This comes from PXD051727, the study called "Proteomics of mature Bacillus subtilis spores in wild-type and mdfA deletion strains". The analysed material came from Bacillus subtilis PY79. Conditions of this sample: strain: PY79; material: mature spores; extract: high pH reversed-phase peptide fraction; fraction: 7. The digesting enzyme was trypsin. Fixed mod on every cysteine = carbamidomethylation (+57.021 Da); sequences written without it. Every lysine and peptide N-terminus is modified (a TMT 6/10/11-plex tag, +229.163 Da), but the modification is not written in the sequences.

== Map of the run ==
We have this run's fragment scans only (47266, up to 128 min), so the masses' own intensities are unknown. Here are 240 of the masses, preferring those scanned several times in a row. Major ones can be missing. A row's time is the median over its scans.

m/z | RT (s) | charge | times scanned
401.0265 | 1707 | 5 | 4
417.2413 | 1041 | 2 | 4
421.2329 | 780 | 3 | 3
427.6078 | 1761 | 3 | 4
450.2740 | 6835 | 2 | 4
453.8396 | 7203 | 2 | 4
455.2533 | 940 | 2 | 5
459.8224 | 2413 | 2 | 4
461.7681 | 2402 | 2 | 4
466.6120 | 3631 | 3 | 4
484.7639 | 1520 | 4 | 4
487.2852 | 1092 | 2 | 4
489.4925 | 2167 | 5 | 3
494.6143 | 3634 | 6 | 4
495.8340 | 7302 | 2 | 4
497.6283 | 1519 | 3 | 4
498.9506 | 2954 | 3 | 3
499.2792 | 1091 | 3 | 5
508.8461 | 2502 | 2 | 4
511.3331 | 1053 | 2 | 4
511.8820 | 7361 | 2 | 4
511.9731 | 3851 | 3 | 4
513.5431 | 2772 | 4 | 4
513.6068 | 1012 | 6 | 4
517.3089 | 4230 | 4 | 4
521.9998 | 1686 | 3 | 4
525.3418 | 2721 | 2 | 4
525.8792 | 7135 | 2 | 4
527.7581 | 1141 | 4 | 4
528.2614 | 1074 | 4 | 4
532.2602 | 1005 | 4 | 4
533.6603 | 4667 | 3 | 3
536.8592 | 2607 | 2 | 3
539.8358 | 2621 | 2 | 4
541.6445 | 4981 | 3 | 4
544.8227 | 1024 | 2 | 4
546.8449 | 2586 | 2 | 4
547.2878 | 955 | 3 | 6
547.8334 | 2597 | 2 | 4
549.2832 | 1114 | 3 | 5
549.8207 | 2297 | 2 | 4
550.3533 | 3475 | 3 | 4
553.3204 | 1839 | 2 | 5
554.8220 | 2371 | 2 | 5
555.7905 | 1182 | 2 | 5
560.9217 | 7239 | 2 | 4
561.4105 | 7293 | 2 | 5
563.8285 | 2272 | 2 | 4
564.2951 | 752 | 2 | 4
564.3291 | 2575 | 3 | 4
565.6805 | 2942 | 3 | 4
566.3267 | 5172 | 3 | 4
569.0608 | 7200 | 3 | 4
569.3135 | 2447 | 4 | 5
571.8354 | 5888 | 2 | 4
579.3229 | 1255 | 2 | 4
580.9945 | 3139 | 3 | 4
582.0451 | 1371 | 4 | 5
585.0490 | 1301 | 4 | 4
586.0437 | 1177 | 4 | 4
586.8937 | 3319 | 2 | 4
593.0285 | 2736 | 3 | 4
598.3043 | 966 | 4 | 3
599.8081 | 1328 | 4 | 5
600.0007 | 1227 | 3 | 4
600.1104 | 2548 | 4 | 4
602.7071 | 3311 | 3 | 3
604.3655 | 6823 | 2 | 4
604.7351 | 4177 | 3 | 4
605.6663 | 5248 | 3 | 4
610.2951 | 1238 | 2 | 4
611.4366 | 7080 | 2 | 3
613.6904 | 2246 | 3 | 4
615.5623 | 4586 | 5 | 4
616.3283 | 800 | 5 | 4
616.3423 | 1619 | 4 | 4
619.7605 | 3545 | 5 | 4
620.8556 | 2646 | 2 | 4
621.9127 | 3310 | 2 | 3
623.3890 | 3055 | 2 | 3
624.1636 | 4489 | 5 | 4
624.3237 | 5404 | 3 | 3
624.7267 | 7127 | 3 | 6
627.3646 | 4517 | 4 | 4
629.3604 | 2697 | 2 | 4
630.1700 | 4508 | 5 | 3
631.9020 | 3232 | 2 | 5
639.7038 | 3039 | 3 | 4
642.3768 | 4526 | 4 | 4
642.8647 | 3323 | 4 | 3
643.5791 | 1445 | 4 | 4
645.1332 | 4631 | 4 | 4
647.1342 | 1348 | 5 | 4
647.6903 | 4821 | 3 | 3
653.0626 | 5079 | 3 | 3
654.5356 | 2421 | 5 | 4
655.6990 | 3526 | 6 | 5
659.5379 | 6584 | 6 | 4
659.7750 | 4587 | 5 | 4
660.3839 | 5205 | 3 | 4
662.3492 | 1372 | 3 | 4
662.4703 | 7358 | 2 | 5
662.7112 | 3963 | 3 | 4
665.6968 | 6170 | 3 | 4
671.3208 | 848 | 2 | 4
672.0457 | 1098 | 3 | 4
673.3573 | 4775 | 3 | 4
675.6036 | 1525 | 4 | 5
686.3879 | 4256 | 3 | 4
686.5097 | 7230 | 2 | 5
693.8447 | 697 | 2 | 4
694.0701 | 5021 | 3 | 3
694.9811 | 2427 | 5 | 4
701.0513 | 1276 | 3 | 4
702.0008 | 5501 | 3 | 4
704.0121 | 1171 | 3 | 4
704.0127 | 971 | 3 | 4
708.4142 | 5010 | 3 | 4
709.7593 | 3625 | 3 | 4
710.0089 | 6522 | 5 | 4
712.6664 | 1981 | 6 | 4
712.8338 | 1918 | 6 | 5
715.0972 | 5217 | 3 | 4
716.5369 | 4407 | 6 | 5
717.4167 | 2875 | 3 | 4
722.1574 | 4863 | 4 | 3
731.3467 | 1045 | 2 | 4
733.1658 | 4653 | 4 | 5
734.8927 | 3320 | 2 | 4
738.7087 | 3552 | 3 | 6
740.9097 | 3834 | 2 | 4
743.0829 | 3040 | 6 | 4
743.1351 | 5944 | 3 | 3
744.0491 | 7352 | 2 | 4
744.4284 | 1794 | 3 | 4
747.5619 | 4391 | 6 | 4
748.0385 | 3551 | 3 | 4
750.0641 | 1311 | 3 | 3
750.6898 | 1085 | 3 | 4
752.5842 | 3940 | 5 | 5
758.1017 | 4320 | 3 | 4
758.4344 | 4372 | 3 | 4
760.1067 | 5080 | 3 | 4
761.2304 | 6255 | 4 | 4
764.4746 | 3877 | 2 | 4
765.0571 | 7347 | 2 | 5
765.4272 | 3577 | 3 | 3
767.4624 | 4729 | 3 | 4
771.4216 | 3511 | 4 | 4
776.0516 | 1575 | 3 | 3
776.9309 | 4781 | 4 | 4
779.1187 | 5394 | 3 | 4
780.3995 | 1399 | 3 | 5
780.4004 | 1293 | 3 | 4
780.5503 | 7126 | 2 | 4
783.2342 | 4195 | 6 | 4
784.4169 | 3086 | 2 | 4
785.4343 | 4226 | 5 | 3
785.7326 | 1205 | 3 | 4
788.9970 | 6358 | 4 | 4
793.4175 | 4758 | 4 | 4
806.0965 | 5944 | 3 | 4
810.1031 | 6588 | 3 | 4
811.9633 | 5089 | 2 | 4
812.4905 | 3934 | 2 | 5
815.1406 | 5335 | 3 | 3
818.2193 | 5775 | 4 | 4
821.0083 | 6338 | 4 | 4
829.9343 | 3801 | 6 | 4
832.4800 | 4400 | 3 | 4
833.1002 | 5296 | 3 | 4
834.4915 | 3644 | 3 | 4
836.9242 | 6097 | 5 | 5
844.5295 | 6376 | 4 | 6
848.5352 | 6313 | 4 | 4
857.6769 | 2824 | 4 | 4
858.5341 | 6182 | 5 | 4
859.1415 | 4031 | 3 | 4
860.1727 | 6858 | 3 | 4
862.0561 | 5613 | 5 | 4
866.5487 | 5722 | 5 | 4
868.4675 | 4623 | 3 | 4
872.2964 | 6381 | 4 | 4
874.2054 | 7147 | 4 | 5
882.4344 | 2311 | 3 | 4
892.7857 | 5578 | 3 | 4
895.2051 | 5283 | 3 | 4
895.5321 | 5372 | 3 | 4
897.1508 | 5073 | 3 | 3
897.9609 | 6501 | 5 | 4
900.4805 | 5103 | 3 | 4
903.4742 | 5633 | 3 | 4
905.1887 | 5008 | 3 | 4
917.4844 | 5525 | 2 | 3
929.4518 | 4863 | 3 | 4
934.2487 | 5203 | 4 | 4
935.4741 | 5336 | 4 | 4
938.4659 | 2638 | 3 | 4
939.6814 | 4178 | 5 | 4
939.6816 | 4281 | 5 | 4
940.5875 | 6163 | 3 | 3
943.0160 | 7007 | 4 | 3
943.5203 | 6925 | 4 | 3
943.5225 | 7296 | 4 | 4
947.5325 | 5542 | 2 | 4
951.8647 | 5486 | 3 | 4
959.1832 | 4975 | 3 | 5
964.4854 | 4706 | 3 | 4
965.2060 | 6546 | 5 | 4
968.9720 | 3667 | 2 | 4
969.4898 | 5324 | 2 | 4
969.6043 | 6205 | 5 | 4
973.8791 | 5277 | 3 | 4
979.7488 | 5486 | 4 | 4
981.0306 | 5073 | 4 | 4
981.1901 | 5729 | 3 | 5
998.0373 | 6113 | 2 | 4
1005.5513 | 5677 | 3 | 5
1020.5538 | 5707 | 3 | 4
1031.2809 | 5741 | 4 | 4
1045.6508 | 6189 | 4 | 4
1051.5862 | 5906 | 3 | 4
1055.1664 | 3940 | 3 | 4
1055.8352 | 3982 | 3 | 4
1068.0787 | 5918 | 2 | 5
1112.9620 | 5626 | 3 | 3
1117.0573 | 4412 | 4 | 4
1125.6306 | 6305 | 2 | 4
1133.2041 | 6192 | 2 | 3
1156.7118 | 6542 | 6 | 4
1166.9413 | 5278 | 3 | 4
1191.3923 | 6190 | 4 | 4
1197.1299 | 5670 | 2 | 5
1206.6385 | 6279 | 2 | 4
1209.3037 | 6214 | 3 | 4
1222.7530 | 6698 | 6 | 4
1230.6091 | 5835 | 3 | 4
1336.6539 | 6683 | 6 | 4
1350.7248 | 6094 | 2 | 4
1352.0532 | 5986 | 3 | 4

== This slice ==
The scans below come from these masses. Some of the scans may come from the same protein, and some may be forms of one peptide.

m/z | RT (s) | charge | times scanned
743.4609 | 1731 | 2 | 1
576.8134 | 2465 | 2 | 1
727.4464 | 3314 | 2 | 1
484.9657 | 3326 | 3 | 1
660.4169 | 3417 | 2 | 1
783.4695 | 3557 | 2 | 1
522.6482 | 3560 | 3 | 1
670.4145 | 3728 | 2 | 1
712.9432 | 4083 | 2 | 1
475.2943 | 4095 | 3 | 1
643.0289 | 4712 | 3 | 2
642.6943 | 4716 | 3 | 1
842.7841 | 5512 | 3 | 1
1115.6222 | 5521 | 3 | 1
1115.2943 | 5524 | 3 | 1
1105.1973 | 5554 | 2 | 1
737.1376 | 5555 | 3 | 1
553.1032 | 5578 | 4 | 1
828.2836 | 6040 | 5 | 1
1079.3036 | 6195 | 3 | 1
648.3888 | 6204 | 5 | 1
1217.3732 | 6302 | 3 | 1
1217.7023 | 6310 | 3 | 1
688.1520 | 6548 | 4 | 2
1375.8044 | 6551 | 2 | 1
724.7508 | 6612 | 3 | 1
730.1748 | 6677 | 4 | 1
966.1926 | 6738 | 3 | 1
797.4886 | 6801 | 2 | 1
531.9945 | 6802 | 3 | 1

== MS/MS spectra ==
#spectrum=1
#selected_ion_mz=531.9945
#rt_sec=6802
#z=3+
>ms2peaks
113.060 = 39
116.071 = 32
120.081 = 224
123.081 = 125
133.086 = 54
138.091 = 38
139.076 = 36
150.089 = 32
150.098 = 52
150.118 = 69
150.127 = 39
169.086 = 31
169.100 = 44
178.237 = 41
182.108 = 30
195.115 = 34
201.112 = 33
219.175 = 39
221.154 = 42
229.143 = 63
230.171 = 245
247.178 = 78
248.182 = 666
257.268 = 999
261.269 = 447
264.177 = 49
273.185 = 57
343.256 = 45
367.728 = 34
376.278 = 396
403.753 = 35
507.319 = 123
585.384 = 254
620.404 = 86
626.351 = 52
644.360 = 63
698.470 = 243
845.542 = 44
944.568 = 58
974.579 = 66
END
Possible identities:
1. LLEIFELMK: confident, 99%
Fragment annotation:
- y1, 376.28
- y2, 507.32
- y3, 620.40
- b1, 343.26
- b3, 585.38
- b4, 698.47
- b5, 845.54
- b6, 974.58
- Imm-F, 120.08
- cleaved tag, 230.17

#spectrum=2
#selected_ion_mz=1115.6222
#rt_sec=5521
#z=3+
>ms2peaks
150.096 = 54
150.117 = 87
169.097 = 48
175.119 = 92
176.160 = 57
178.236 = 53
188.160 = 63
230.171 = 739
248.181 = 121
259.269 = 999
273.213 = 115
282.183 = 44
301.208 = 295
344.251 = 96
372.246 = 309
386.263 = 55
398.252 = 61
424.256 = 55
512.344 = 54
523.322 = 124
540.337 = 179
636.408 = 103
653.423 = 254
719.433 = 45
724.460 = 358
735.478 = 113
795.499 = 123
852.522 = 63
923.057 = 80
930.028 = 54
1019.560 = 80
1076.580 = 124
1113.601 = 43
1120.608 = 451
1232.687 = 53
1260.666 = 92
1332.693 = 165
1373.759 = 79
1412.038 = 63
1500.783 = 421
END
Possible identities:
1. AAPALAAGCTFIIKPAPDTPLSAYELAR with an M+1 precursor: confident, 99%
Fragment annotation:
- y1, 175.12
- y9, 1019.56
- y10, 1120.61
- y12, 1332.69
- y14, 1500.78
- b1, 301.21
- b2, 372.25
- b4, 540.34
- b5, 653.42
- b6, 724.46
- b7, 795.50
- b8, 852.52
- b10, 1113.60
- b11, 1260.67
- b12, 1373.76
- a1, 273.21
- a2, 344.25
- a4, 512.34
- int. AP, 169.10
- int. PAL, 282.18
- int. PALAA, 424.26
- cleaved tag, 230.17

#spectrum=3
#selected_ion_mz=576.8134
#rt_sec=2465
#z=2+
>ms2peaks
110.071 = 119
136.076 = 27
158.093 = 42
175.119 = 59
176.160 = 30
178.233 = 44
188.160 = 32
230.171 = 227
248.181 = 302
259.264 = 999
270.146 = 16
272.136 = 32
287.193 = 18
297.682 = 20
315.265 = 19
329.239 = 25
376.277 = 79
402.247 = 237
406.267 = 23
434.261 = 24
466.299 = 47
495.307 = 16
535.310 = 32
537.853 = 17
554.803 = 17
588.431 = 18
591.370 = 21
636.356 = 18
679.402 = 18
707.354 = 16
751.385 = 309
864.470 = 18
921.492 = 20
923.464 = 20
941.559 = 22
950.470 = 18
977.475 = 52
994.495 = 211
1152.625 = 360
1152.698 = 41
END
Possible identities:
1. GFTTDIGGR: confident, 99%
Fragment annotation:
- y1, 175.12
- y4, 402.25
- b1, 287.19
- b2, 434.26
- b3, 535.31
- b4, 636.36
- b5, 751.39
- b6, 864.47
- b7, 921.49
- y1-NH3, 158.09
- y3-NH3, 272.14
- a2, 406.27
- p, 1152.63
- cleaved tag, 230.17

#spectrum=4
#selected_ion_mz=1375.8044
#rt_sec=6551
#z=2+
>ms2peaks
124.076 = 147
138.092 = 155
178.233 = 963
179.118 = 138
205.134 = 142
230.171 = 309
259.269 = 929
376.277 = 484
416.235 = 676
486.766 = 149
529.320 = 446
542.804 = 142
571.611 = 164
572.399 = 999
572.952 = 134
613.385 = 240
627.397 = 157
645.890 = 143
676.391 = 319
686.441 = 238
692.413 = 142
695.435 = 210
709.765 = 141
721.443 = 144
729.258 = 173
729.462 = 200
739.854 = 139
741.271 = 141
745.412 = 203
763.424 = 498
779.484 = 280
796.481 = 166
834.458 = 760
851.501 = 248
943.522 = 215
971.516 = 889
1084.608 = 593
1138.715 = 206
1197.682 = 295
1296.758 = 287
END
Possible identities:
1. ADIFSAHLLVLSDPELLNPVK with an M+1 precursor: confident, 99%
Fragment annotation:
- y1, 376.28
- y3, 572.40
- y4, 686.44
- y8, 1138.72
- b2, 416.24
- b3, 529.32
- b4, 676.39
- b5, 763.42
- b6, 834.46
- b7, 971.52
- b8, 1084.61
- b9, 1197.68
- b10, 1296.76
- b5-H2O, 745.41
- a7, 943.52
- cleaved tag, 230.17

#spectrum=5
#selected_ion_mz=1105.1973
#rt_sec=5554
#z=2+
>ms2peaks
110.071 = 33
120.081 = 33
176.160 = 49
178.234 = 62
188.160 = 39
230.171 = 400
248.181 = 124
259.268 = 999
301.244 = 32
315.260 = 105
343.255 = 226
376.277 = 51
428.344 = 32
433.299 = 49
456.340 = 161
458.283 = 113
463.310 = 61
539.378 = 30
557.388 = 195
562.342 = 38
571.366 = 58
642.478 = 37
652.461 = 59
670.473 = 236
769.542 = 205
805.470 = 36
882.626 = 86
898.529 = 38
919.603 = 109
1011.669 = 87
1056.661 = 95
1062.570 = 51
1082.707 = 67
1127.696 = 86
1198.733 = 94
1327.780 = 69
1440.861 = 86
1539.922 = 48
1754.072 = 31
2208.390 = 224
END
Possible identities:
1. LITLVIEAAHKEGK: confident, 99%
Fragment annotation:
- y1, 376.28
- y2, 433.30
- y3, 562.34
- y4, 919.60
- y5, 1056.66
- y6, 1127.70
- y7, 1198.73
- y8, 1327.78
- y9, 1440.86
- y10, 1539.92
- y12, 1754.07
- b1, 343.26
- b2, 456.34
- b3, 557.39
- b4, 670.47
- b5, 769.54
- b6, 882.63
- b7, 1011.67
- b8, 1082.71
- b3-H2O, 539.38
- b4-H2O, 652.46
- a1, 315.26
- a2, 428.34
- a4, 642.48
- Imm-H, 110.07
- cleaved tag, 230.17

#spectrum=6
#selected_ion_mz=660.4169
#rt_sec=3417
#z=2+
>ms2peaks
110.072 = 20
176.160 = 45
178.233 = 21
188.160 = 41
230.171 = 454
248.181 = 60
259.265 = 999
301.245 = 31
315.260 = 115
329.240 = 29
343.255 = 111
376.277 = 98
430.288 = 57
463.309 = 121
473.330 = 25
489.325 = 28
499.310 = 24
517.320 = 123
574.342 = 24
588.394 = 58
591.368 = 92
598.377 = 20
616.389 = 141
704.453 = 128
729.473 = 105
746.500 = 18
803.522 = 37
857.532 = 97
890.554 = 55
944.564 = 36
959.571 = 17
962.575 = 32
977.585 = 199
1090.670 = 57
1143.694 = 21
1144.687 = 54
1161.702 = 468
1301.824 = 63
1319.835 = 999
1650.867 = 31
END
Possible identities:
1. ISSVLQSK: confident, 99%
Fragment annotation:
- y1, 376.28
- y2, 463.31
- y3, 591.37
- y4, 704.45
- y5, 803.52
- y6, 890.55
- y7, 977.59
- b1, 343.26
- b2, 430.29
- b3, 517.32
- b4, 616.39
- b5, 729.47
- b6, 857.53
- b7, 944.56
- y3-NH3, 574.34
- y7-H2O, 959.57
- b3-H2O, 499.31
- b4-H2O, 598.38
- a1, 315.26
- a3, 489.33
- a4, 588.39
- p, 1319.84
- cleaved tag, 230.17

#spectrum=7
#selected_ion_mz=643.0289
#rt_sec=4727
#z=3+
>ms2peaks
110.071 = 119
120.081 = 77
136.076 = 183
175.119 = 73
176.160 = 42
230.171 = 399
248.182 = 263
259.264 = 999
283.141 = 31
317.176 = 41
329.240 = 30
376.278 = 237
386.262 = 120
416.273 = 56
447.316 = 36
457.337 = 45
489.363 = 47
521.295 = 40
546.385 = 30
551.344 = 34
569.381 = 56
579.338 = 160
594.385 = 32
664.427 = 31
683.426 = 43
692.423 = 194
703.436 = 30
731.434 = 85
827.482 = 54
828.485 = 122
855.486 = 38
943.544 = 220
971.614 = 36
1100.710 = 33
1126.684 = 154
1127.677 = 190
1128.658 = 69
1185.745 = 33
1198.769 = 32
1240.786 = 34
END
Possible identities:
1. VSYLYQPYNPAILR with an M+1 precursor: confident, 99%
Fragment annotation:
- y1, 175.12
- y5, 569.38
- y6, 683.43
- y8, 943.54
- b1, 329.24
- b2, 416.27
- b3, 579.34
- b4, 692.42
- b5, 855.49
- a3, 551.34
- a4, 664.43
- int. NPA, 283.14
- Imm-Y, 136.08
- cleaved tag, 230.17

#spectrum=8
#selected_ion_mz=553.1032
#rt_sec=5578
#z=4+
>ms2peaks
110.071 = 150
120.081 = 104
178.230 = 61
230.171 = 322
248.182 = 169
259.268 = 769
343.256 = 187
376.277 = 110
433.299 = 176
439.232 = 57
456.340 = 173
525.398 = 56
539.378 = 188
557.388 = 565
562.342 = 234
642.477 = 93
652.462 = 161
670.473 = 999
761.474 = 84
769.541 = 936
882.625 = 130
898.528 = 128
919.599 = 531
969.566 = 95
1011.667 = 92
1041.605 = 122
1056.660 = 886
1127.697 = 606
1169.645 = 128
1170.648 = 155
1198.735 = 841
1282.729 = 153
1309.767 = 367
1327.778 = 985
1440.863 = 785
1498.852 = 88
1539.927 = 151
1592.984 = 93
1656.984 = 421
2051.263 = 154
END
The same neutral mass as scan 5, at another charge and at about the same time. Shared peaks include scan 5's y3, y4, y5, y6, y7, y8, y9 and y10.
Possible identities:
1. LITLVIEAAHKEGK: confident, 99%
Fragment annotation:
- y1, 376.28
- y2, 433.30
- y3, 562.34
- y4, 919.60
- y5, 1056.66
- y6, 1127.70
- y7, 1198.74
- y8, 1327.78
- y9, 1440.86
- y10, 1539.93
- b1, 343.26
- b2, 456.34
- b3, 557.39
- b4, 670.47
- b5, 769.54
- b6, 882.63
- b7, 1011.67
- y8-H2O, 1309.77
- b3-H2O, 539.38
- b4-H2O, 652.46
- a4, 642.48
- Imm-H, 110.07
- cleaved tag, 230.17

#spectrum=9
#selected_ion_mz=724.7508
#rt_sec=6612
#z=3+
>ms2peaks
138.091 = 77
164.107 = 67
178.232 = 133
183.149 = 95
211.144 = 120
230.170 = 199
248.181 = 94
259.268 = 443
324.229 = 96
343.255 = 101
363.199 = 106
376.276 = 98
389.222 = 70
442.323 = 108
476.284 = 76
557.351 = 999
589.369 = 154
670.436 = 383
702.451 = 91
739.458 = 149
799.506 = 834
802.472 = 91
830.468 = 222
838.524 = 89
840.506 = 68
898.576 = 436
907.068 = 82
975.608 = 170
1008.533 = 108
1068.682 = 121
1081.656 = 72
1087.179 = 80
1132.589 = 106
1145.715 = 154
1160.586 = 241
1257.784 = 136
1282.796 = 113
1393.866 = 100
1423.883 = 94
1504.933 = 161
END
Possible identities:
1. IVDLCTGN(+0.98)GIVPLLLSTR with an M+1 precursor: probable, 90%
Fragment annotation:
- y3, 363.20
- y4, 476.28
- y5, 589.37
- y6, 702.45
- y7, 799.51
- y8, 898.58
- y10, 1068.68
- b1, 343.26
- b2, 442.32
- b3, 557.35
- b4, 670.44
- b5, 830.47
- b9, 1160.59
- a5, 802.47
- a9, 1132.59
- int. PL-CO, 183.15
- int. PL, 211.14
- int. PLL, 324.23
- cleaved tag, 230.17

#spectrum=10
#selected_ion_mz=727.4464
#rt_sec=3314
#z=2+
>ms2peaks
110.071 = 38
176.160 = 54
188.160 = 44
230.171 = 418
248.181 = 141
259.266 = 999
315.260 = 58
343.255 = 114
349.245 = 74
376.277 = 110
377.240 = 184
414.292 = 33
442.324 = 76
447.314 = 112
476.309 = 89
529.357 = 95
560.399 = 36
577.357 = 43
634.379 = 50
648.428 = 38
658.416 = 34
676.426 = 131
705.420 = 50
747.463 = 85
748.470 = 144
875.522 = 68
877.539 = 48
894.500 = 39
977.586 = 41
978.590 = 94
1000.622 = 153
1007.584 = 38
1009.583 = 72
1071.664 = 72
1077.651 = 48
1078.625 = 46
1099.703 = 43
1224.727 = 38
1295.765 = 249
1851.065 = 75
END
Possible identities:
1. FVTGASTIAK with an M+1 precursor: confident, 99%
Fragment annotation:
- y1, 376.28
- y2, 447.31
- y3, 560.40
- y8, 977.59
- b1, 377.24
- b2, 476.31
- b3, 577.36
- b4, 634.38
- b5, 705.42
- a1, 349.25
- cleaved tag, 230.17
- y8 M+1, 978.59

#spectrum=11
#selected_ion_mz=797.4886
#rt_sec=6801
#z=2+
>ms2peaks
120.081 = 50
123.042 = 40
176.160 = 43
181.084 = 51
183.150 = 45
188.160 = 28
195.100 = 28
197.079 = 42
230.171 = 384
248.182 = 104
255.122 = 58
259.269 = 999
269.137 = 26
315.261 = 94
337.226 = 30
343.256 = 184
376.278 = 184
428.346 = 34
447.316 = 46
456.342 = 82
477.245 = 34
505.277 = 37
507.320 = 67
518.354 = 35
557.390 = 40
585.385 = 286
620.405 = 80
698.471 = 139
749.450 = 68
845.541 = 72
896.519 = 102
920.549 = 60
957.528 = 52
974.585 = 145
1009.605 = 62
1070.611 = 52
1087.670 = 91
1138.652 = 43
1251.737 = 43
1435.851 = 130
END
The same neutral mass as scan 1, at another charge and at about the same time. The peaks in common include that scan's b1, b3, b4, b5, b6, y1, y2 and y3.
Possible identities:
1. LLEIFELMK: confident, 99%
Fragment annotation:
- y1, 376.28
- y2, 507.32
- y3, 620.41
- y4, 749.45
- y5, 896.52
- y6, 1009.61
- y7, 1138.65
- y8, 1251.74
- b1, 343.26
- b2, 456.34
- b3, 585.39
- b4, 698.47
- b5, 845.54
- b6, 974.59
- b7, 1087.67
- a1, 315.26
- a2, 428.35
- a3, 557.39
- Imm-F, 120.08
- cleaved tag, 230.17

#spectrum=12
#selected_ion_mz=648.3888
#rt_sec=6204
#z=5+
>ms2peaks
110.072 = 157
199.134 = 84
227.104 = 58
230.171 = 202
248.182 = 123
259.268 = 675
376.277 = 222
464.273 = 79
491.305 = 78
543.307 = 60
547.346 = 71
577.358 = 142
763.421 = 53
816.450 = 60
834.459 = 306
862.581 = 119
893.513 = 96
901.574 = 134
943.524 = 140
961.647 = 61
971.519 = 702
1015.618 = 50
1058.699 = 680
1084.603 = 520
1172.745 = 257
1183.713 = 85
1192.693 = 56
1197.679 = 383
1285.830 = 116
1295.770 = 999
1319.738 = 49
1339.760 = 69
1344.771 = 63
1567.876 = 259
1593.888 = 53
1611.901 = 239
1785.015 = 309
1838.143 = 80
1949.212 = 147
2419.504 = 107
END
Possible identities:
1. ADIFSAHLLVLSDPELLNPVKEK with an M+2 precursor: confident, 99%
Fragment annotation:
- y1, 376.28
- y3, 862.58
- y4, 961.65
- y5, 1058.70
- y6, 1172.75
- y7, 1285.83
- b5, 763.42
- b6, 834.46
- b7, 971.52
- b8, 1084.60
- b9, 1197.68
- b13, 1611.90
- b6-H2O, 816.45
- b13-H2O, 1593.89
- a7, 943.52
- int. PE, 227.10
- Imm-H, 110.07
- cleaved tag, 230.17

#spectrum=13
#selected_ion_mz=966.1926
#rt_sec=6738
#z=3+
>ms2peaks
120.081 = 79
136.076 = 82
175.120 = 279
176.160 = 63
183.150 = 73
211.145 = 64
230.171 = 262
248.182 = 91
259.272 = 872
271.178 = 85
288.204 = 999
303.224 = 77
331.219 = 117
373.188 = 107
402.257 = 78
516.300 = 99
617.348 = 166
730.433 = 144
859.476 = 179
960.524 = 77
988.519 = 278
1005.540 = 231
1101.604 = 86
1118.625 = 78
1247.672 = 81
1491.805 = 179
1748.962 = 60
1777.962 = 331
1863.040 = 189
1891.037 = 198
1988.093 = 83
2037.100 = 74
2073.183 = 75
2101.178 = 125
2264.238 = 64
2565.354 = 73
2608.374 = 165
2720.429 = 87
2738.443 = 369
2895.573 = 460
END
Possible identities:
1. TANTLEELFRPFQ(+0.98)IPIYQTDIR with an M+1 precursor: probable, 90%
Fragment annotation:
- y1, 175.12
- y2, 288.20
- y8, 1005.54
- y9, 1118.63
- y10, 1247.67
- y16, 2037.10
- y21, 2565.35
- b1, 331.22
- b2, 402.26
- b3, 516.30
- b4, 617.35
- b5, 730.43
- b6, 859.48
- b7, 988.52
- b8, 1101.60
- b14, 1891.04
- b15, 1988.09
- b16, 2101.18
- b17, 2264.24
- b20, 2608.37
- y2-NH3, 271.18
- a1, 303.22
- a7, 960.52
- a14, 1863.04
- p, 2895.57
- int. IP-CO, 183.15
- int. IP, 211.15
- Imm-F, 120.08
- Imm-Y, 136.08
- cleaved tag, 230.17

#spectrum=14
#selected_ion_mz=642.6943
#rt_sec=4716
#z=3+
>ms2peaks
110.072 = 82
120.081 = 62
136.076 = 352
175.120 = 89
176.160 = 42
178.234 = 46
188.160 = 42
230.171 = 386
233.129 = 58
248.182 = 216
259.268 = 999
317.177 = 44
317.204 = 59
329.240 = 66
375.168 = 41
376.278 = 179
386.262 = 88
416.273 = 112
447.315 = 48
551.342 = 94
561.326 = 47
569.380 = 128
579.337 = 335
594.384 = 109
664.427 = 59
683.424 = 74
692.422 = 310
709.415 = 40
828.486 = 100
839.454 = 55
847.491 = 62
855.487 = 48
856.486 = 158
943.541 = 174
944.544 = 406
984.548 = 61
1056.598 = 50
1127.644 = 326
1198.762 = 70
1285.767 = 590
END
Possible identities:
1. VSYLYQPYNPAILR: confident, 99%
Fragment annotation:
- y1, 175.12
- y5, 569.38
- y6, 683.42
- y8, 943.54
- b1, 329.24
- b2, 416.27
- b3, 579.34
- b4, 692.42
- b5, 855.49
- b3-H2O, 561.33
- a3, 551.34
- a4, 664.43
- int. PYN, 375.17
- Imm-Y, 136.08
- cleaved tag, 230.17

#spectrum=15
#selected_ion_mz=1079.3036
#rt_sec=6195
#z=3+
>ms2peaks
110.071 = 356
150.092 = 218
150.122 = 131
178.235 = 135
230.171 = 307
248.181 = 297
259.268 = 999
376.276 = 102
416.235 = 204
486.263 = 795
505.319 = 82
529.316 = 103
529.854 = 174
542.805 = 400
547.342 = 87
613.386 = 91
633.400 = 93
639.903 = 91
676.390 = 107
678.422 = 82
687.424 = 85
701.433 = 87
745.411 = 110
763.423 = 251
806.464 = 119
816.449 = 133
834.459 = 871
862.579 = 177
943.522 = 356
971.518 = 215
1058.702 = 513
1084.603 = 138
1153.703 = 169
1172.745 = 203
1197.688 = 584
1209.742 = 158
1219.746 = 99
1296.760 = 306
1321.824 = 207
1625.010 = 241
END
Possible identities:
1. ADIFSAHLLVLSDPELLNPVKEK: confident, 99%
Fragment annotation:
- y1, 376.28
- y2, 505.32
- y3, 862.58
- y5, 1058.70
- y5^2+, 529.85
- y6, 1172.75
- y10, 1625.01
- b2, 416.24
- b3, 529.32
- b4, 676.39
- b5, 763.42
- b6, 834.46
- b7, 971.52
- b7^2+, 486.26
- b8, 1084.60
- b8^2+, 542.81
- b9, 1197.69
- b10, 1296.76
- b5-H2O, 745.41
- b6-H2O, 816.45
- a6, 806.46
- a7, 943.52
- Imm-H, 110.07
- cleaved tag, 230.17

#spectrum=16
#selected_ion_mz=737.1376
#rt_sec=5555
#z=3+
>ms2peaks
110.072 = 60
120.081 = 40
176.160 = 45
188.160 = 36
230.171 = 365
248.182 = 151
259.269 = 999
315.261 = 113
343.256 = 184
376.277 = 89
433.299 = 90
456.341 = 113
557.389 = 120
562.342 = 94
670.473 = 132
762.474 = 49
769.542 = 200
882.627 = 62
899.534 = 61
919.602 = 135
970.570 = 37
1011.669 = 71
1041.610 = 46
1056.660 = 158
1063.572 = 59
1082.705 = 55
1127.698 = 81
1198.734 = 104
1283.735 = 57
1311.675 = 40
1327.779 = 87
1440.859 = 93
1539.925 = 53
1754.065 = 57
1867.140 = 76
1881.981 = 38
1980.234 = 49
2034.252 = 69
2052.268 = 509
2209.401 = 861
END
The same neutral mass as scan 8, at another charge and at about the same time. Shared peaks include scan 8's y3, y4, y5, y6, y7, y8, y9 and y10.
Possible identities:
1. LITLVIEAAHKEGK: confident, 99%
Fragment annotation:
- y1, 376.28
- y2, 433.30
- y3, 562.34
- y4, 919.60
- y5, 1056.66
- y6, 1127.70
- y7, 1198.73
- y8, 1327.78
- y9, 1440.86
- y10, 1539.93
- y12, 1754.07
- y13, 1867.14
- b1, 343.26
- b2, 456.34
- b3, 557.39
- b4, 670.47
- b5, 769.54
- b6, 882.63
- b7, 1011.67
- b8, 1082.71
- a1, 315.26
- p, 2209.40
- Imm-H, 110.07
- cleaved tag, 230.17

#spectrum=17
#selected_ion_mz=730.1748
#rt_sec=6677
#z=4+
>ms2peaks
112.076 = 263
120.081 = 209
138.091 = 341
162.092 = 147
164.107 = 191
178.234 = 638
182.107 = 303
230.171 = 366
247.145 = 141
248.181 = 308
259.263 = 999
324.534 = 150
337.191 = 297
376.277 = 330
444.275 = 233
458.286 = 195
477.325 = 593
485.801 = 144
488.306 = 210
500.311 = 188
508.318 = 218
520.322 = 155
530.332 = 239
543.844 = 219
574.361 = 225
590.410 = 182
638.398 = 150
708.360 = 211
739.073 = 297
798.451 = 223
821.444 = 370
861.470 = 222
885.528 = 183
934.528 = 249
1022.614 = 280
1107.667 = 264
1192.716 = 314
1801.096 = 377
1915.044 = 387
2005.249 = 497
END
Possible identities:
1. WYELIVEHKEELADLITK with an M+1 precursor: probable, 90%
Fragment annotation:
- y1, 376.28
- y2, 477.33
- y3, 590.41
- b3, 708.36
- b4, 821.44
- b5, 934.53
- b11, 1915.04
- cleaved tag, 230.17

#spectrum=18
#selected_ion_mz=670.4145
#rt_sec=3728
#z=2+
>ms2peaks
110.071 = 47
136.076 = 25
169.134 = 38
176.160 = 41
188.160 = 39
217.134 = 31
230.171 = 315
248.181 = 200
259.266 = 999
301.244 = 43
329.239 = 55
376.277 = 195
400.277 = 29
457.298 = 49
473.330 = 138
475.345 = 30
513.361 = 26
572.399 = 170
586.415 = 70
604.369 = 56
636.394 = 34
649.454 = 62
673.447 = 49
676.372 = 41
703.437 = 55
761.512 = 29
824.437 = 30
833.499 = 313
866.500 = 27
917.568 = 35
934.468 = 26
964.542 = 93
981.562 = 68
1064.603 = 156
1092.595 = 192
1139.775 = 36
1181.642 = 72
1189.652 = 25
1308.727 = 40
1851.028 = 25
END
Possible identities:
1. VQFVYPK with an M+1 precursor: confident, 99%
Fragment annotation:
- y1, 376.28
- y2, 473.33
- y3, 636.39
- b1, 329.24
- b2, 457.30
- b3, 604.37
- b4, 703.44
- b5, 866.50
- a1, 301.24
- Imm-Y, 136.08
- cleaved tag, 230.17

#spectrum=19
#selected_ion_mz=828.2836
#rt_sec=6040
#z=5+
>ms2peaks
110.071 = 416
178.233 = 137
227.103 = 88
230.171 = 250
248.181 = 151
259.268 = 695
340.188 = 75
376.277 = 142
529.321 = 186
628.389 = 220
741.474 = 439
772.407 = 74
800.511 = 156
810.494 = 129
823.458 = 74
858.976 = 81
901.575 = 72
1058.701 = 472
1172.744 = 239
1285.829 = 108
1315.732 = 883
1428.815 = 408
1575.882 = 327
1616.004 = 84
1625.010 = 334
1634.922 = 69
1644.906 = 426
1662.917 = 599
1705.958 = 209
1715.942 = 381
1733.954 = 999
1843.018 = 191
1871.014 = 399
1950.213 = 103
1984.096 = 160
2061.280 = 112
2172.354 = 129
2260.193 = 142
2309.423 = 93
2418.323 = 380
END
Possible identities:
1. ELGQDKADIFSAHLLVLSDPELLNPVKEK with an M+2 precursor: confident, 99%
Fragment annotation:
- y1, 376.28
- y5, 1058.70
- y6, 1172.74
- y7, 1285.83
- y10, 1625.01
- b3, 529.32
- b5, 772.41
- b8, 1315.73
- b9, 1428.82
- b10, 1575.88
- b11, 1662.92
- b12, 1733.95
- b13, 1871.01
- b14, 1984.10
- b11-H2O, 1644.91
- b12-H2O, 1715.94
- a11, 1634.92
- a12, 1705.96
- a13, 1843.02
- int. PE, 227.10
- int. PEL, 340.19
- Imm-H, 110.07
- cleaved tag, 230.17

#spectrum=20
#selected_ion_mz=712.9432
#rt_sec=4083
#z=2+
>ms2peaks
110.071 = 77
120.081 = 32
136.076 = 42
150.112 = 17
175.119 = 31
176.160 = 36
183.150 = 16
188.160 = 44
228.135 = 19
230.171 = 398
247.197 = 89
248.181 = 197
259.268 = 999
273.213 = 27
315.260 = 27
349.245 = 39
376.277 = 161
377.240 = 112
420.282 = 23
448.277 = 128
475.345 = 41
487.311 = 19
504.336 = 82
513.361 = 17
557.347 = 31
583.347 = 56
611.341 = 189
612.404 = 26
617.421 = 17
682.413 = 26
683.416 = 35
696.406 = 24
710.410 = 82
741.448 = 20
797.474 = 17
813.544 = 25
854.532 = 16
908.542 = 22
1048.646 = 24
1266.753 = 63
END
Possible identities:
1. FAYVPIQK with an M+1 precursor: confident, 99%
Fragment annotation:
- y1, 376.28
- y2, 504.34
- y3, 617.42
- y5, 813.54
- b1, 377.24
- b2, 448.28
- b3, 611.34
- b4, 710.41
- y2-NH3, 487.31
- a1, 349.25
- a2, 420.28
- a3, 583.35
- a4, 682.41
- Imm-F, 120.08
- Imm-Y, 136.08
- cleaved tag, 230.17
- a4 M+1, 683.42

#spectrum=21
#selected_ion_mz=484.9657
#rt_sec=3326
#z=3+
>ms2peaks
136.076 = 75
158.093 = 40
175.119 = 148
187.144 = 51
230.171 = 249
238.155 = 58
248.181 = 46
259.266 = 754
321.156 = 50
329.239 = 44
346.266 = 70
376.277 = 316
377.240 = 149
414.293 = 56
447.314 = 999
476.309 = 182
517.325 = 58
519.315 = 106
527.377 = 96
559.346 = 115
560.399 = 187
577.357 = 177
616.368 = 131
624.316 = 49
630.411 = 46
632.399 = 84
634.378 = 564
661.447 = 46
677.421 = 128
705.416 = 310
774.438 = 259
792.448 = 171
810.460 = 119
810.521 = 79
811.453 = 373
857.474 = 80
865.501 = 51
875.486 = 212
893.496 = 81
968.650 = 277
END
Possible identities:
1. FVTGASTIAK: confident, 99%
Fragment annotation:
- y1, 376.28
- y2, 447.31
- y3, 560.40
- y4, 661.45
- b1, 377.24
- b2, 476.31
- b3, 577.36
- b4, 634.38
- b5, 705.42
- b6, 792.45
- b7, 893.50
- b3-H2O, 559.35
- b4-H2O, 616.37
- b6-H2O, 774.44
- b7-H2O, 875.49
- a5, 677.42
- a7, 865.50
- cleaved tag, 230.17

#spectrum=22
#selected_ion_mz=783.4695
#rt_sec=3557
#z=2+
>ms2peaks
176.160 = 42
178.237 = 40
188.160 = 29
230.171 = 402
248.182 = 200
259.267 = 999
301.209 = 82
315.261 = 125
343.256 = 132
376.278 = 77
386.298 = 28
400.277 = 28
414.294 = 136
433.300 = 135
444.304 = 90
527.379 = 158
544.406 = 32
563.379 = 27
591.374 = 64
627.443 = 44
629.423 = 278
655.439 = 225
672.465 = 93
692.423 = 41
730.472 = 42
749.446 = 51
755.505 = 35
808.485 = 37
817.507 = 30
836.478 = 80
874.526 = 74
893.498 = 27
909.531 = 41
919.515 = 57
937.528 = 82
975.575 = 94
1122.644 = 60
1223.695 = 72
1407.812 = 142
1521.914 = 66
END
Possible identities:
1. ITFTGSTPVGK: confident, 99%
Fragment annotation:
- y1, 376.28
- y2, 433.30
- y4, 629.42
- y5, 730.47
- y6, 817.51
- y7, 874.53
- y8, 975.58
- y9, 1122.64
- y10, 1223.70
- b1, 343.26
- b2, 444.30
- b3, 591.37
- b4, 692.42
- b5, 749.45
- b6, 836.48
- b7, 937.53
- b7-H2O, 919.52
- a1, 315.26
- a3, 563.38
- a6, 808.49
- a7, 909.53
- cleaved tag, 230.17

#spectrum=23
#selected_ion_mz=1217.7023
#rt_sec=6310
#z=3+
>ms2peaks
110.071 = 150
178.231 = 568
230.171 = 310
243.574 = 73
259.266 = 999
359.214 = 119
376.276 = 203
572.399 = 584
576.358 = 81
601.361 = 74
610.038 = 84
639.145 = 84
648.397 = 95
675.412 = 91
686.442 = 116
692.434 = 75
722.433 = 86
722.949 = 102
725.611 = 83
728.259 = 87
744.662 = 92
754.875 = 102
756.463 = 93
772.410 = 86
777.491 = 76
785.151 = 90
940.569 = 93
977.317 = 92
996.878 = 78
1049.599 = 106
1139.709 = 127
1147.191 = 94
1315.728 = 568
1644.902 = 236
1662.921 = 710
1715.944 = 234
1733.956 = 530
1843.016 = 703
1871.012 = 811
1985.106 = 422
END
Possible identities:
1. ELGQDKADIFSAHLLVLSDPELLNPVK with an M+2 precursor: probable, 85%
Fragment annotation:
- y1, 376.28
- y3, 572.40
- y4, 686.44
- b1, 359.21
- b5, 772.41
- b8, 1315.73
- b11, 1662.92
- b12, 1733.96
- b13, 1871.01
- b11-H2O, 1644.90
- b12-H2O, 1715.94
- a13, 1843.02
- Imm-H, 110.07
- cleaved tag, 230.17

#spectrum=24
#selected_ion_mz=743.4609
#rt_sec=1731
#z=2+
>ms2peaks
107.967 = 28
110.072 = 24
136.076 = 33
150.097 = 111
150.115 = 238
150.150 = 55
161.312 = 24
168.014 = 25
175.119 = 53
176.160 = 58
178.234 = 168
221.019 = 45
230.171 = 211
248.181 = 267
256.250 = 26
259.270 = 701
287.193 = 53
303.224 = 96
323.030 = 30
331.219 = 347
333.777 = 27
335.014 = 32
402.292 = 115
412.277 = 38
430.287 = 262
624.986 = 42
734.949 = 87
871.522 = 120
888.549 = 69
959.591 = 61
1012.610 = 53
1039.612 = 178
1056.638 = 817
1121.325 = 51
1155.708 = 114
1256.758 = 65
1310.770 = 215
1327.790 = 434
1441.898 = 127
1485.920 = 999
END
Possible identities:
1. TVPAPTTGKR: confident, 99%
Fragment annotation:
- y1, 175.12
- y6, 888.55
- y7, 959.59
- y8, 1056.64
- y9, 1155.71
- b1, 331.22
- b2, 430.29
- y6-NH3, 871.52
- y8-NH3, 1039.61
- b2-H2O, 412.28
- a1, 303.22
- a2, 402.29
- p-NH3^2+, 734.95
- p, 1485.92
- cleaved tag, 230.17

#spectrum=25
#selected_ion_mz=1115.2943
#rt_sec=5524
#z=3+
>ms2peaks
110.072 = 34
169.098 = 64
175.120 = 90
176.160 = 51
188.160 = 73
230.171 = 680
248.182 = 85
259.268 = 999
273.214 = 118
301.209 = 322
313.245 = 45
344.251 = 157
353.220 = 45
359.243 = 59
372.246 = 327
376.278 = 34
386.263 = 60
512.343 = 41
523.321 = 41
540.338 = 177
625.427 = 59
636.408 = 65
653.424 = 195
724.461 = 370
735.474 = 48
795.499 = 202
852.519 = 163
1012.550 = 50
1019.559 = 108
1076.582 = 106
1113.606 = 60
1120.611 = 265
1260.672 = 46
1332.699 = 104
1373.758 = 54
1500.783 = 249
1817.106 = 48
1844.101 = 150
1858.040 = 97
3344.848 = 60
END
Possible identities:
1. AAPALAAGCTFIIKPAPDTPLSAYELAR: probable, 90%
Fragment annotation:
- y1, 175.12
- y3, 359.24
- y9, 1019.56
- y10, 1120.61
- y12, 1332.70
- y14, 1500.78
- y15, 1858.04
- b1, 301.21
- b2, 372.25
- b4, 540.34
- b5, 653.42
- b6, 724.46
- b7, 795.50
- b8, 852.52
- b9, 1012.55
- b10, 1113.61
- b11, 1260.67
- b12, 1373.76
- b14, 1844.10
- a1, 273.21
- a2, 344.25
- a4, 512.34
- a5, 625.43
- int. AP, 169.10
- int. APAL, 353.22
- cleaved tag, 230.17

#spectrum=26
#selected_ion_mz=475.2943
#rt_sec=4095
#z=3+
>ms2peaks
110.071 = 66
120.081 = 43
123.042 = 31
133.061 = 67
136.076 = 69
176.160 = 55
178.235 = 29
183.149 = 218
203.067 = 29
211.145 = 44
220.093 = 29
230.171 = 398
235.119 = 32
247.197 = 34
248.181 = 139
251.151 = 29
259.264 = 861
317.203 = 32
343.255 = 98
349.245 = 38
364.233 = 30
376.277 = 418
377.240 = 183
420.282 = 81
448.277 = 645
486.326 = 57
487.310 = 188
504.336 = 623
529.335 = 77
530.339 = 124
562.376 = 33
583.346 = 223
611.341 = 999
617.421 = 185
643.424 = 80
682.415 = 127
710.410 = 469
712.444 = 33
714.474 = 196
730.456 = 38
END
Possible identities:
1. FAYVPIQK: confident, 99%
Fragment annotation:
- y1, 376.28
- y2, 504.34
- y3, 617.42
- y4, 714.47
- b1, 377.24
- b2, 448.28
- b3, 611.34
- b4, 710.41
- y2-H2O, 486.33
- y2-NH3, 487.31
- a1, 349.25
- a2, 420.28
- a3, 583.35
- a4, 682.42
- p^2+, 712.44
- int. PI-CO, 183.15
- int. PI, 211.15
- Imm-F, 120.08
- Imm-Y, 136.08
- cleaved tag, 230.17

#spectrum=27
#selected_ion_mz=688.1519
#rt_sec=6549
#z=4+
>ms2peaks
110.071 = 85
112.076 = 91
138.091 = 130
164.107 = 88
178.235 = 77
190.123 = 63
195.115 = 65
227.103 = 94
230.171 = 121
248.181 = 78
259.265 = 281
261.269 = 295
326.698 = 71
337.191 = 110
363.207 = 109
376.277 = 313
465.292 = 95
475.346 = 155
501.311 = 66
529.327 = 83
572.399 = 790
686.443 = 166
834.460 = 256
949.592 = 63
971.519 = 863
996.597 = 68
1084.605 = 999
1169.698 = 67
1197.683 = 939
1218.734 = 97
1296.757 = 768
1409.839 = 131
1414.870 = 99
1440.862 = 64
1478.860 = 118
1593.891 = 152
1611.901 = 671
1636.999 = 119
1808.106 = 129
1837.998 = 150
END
Compared with scan 15, this peptide measures about 486.31 Da lighter. Shared peaks include that scan's b6, b7, b8, b9, b10 and y1. Moved by the same mass: scan 15's y5 to 572.40 (y3 here), y6 to 686.44 (y4 here).
Possible identities:
1. ADIFSAHLLVLSDPELLNPVK: confident, 99%
Fragment annotation:
- y1, 376.28
- y2, 475.35
- y3, 572.40
- y4, 686.44
- b6, 834.46
- b7, 971.52
- b8, 1084.61
- b9, 1197.68
- b10, 1296.76
- b11, 1409.84
- b13, 1611.90
- b15, 1838.00
- b12-H2O, 1478.86
- b13-H2O, 1593.89
- a9, 1169.70
- int. PE, 227.10
- Imm-H, 110.07
- cleaved tag, 230.17

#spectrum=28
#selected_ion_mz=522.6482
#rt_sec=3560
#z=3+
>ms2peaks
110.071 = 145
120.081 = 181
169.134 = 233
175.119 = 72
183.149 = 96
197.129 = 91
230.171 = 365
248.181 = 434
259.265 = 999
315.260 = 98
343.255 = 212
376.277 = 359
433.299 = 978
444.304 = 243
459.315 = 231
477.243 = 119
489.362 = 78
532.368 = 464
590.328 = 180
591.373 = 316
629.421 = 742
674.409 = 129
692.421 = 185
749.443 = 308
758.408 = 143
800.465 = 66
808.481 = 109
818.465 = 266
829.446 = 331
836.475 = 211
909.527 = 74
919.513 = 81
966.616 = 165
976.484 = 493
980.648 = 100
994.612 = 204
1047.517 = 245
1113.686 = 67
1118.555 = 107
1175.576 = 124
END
The same neutral mass as scan 22, in a different charge state and at about the same time. Shared peaks include scan 22's b2, b3, b4, b5, b6, y1, y2 and y4.
Possible identities:
1. ITFTGSTPVGK: confident, 99%
Fragment annotation:
- y1, 376.28
- y2, 433.30
- y3, 532.37
- y4, 629.42
- b1, 343.26
- b2, 444.30
- b3, 591.37
- b4, 692.42
- b5, 749.44
- b6, 836.48
- b4-H2O, 674.41
- b6-H2O, 818.47
- b7-H2O, 919.51
- a1, 315.26
- a6, 808.48
- int. PV-CO, 169.13
- int. PV, 197.13
- Imm-F, 120.08
- cleaved tag, 230.17

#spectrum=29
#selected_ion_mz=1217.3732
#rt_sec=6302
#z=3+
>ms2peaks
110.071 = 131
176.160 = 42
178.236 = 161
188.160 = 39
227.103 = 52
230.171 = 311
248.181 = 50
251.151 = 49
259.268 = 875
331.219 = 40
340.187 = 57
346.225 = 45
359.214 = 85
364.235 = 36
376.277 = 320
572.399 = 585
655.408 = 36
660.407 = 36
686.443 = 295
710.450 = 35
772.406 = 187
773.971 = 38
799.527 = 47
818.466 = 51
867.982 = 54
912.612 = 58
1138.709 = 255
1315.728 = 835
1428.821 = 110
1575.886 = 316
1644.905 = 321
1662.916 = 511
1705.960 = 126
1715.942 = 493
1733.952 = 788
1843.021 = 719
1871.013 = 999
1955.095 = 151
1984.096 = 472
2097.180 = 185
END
Possible identities:
1. ELGQDKADIFSAHLLVLSDPELLNPVK with an M+1 precursor: confident, 99%
Fragment annotation:
- y1, 376.28
- y3, 572.40
- y4, 686.44
- y5, 799.53
- y6, 912.61
- y8, 1138.71
- b1, 359.21
- b5, 772.41
- b8, 1315.73
- b9, 1428.82
- b10, 1575.89
- b11, 1662.92
- b12, 1733.95
- b13, 1871.01
- b14, 1984.10
- b15, 2097.18
- b11-H2O, 1644.91
- b12-H2O, 1715.94
- a1, 331.22
- a12, 1705.96
- a13, 1843.02
- int. PE, 227.10
- int. HL, 251.15
- int. PEL, 340.19
- int. HLL, 364.24
- Imm-H, 110.07
- cleaved tag, 230.17

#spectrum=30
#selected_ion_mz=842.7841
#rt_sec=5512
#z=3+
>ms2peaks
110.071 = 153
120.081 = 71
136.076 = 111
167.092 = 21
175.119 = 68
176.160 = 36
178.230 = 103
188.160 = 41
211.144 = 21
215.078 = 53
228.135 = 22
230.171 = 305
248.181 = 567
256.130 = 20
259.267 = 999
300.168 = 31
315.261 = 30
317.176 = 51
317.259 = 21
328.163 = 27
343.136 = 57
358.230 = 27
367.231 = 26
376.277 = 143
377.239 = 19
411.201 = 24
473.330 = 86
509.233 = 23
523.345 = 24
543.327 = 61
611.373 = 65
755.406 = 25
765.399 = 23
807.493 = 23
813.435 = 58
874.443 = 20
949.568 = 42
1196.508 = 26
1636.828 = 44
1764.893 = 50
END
Possible identities:
1. QPVGPVAAITPWNFPN(+0.98)AM(+15.99)ITR: unlikely, 35%
2. QPVGPVAAITPWN(+0.98)FPNAM(+15.99)ITR: unlikely, 20%
3. QPVGPVAAITPWNFPNAM(+15.99)ITR with an M+1 precursor: unlikely, 5%
Fragment annotation (top candidate):
- y1, 175.12
- b1, 358.23
- b4, 611.37
- b6, 807.49
- b8, 949.57
- y5-CH4SO, 543.33
- y7-CH4SO, 755.41
- Imm-F, 120.08
- cleaved tag, 230.17

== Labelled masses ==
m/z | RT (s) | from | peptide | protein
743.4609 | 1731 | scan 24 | TVPAPTTGKR | gabD
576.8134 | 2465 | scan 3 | GFTTDIGGR | ptsI
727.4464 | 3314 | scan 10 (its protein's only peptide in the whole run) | FVTGASTIAK with an M+1 precursor | ywiB (rests on one peptide)
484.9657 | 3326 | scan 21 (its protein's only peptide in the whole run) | FVTGASTIAK | ywiB (rests on one peptide)
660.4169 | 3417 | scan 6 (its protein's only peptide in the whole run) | ISSVLQSK | dnaE (rests on one peptide)
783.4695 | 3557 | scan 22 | ITFTGSTPVGK | gabD
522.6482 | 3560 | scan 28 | ITFTGSTPVGK | gabD
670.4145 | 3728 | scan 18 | VQFVYPK with an M+1 precursor | yabB
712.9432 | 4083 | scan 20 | FAYVPIQK with an M+1 precursor | yabB
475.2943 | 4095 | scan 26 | FAYVPIQK | yabB
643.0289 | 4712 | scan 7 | VSYLYQPYNPAILR with an M+1 precursor | ptsI
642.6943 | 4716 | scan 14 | VSYLYQPYNPAILR | ptsI
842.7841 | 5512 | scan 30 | QPVGPVAAITPWNFPN(+0.98)AM(+15.99)ITR (only a guess) | gabD, if the peptide is right
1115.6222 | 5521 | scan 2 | AAPALAAGCTFIIKPAPDTPLSAYELAR with an M+1 precursor | gabD
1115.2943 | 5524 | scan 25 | AAPALAAGCTFIIKPAPDTPLSAYELAR | gabD
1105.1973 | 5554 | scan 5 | LITLVIEAAHKEGK | ptsI
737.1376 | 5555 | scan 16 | LITLVIEAAHKEGK | ptsI
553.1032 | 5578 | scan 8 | LITLVIEAAHKEGK | ptsI
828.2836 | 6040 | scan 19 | ELGQDKADIFSAHLLVLSDPELLNPVKEK with an M+2 precursor | ptsI
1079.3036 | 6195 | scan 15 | ADIFSAHLLVLSDPELLNPVKEK | ptsI
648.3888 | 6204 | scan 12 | ADIFSAHLLVLSDPELLNPVKEK with an M+2 precursor | ptsI
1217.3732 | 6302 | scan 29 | ELGQDKADIFSAHLLVLSDPELLNPVK with an M+1 precursor | ptsI
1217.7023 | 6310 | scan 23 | ELGQDKADIFSAHLLVLSDPELLNPVK with an M+2 precursor | ptsI
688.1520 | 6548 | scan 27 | ADIFSAHLLVLSDPELLNPVK | ptsI
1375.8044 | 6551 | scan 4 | ADIFSAHLLVLSDPELLNPVK with an M+1 precursor | ptsI
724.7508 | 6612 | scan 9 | IVDLCTGN(+0.98)GIVPLLLSTR with an M+1 precursor | yabB
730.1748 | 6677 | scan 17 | WYELIVEHKEELADLITK with an M+1 precursor | gabD
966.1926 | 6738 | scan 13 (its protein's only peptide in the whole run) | TANTLEELFRPFQ(+0.98)IPIYQTDIR with an M+1 precursor | ywqF (rests on one peptide)
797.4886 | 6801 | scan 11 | LLEIFELMK | yabB
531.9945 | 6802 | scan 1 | LLEIFELMK | yabB

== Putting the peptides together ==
- Scans 1, 9, 11, 18, 20 and 26: 4 peptides of Probable RNA methyltransferase YabB (yabB, P37543). These scans cover residues 39-46, 49-66, 177-185 and 194-200 of its 247 residues.
- Scans 2, 17, 22, 24, 25 and 28: 4 peptides of Succinate-semialdehyde dehydrogenase [NADP(+)] (gabD, P94428). These scans cover residues 56-73, 107-116, 144-171 and 206-216 of its 462 residues. Scan 30 may belong here too.
- Scans 3, 4, 5, 7, 8, 12, 14, 15, 16, 19, 23, 27 and 29: 7 peptides of Phosphoenolpyruvate-protein phosphotransferase (ptsI, P08838). These scans cover residues 64-92, 178-186 and 470-497 of its 570 residues.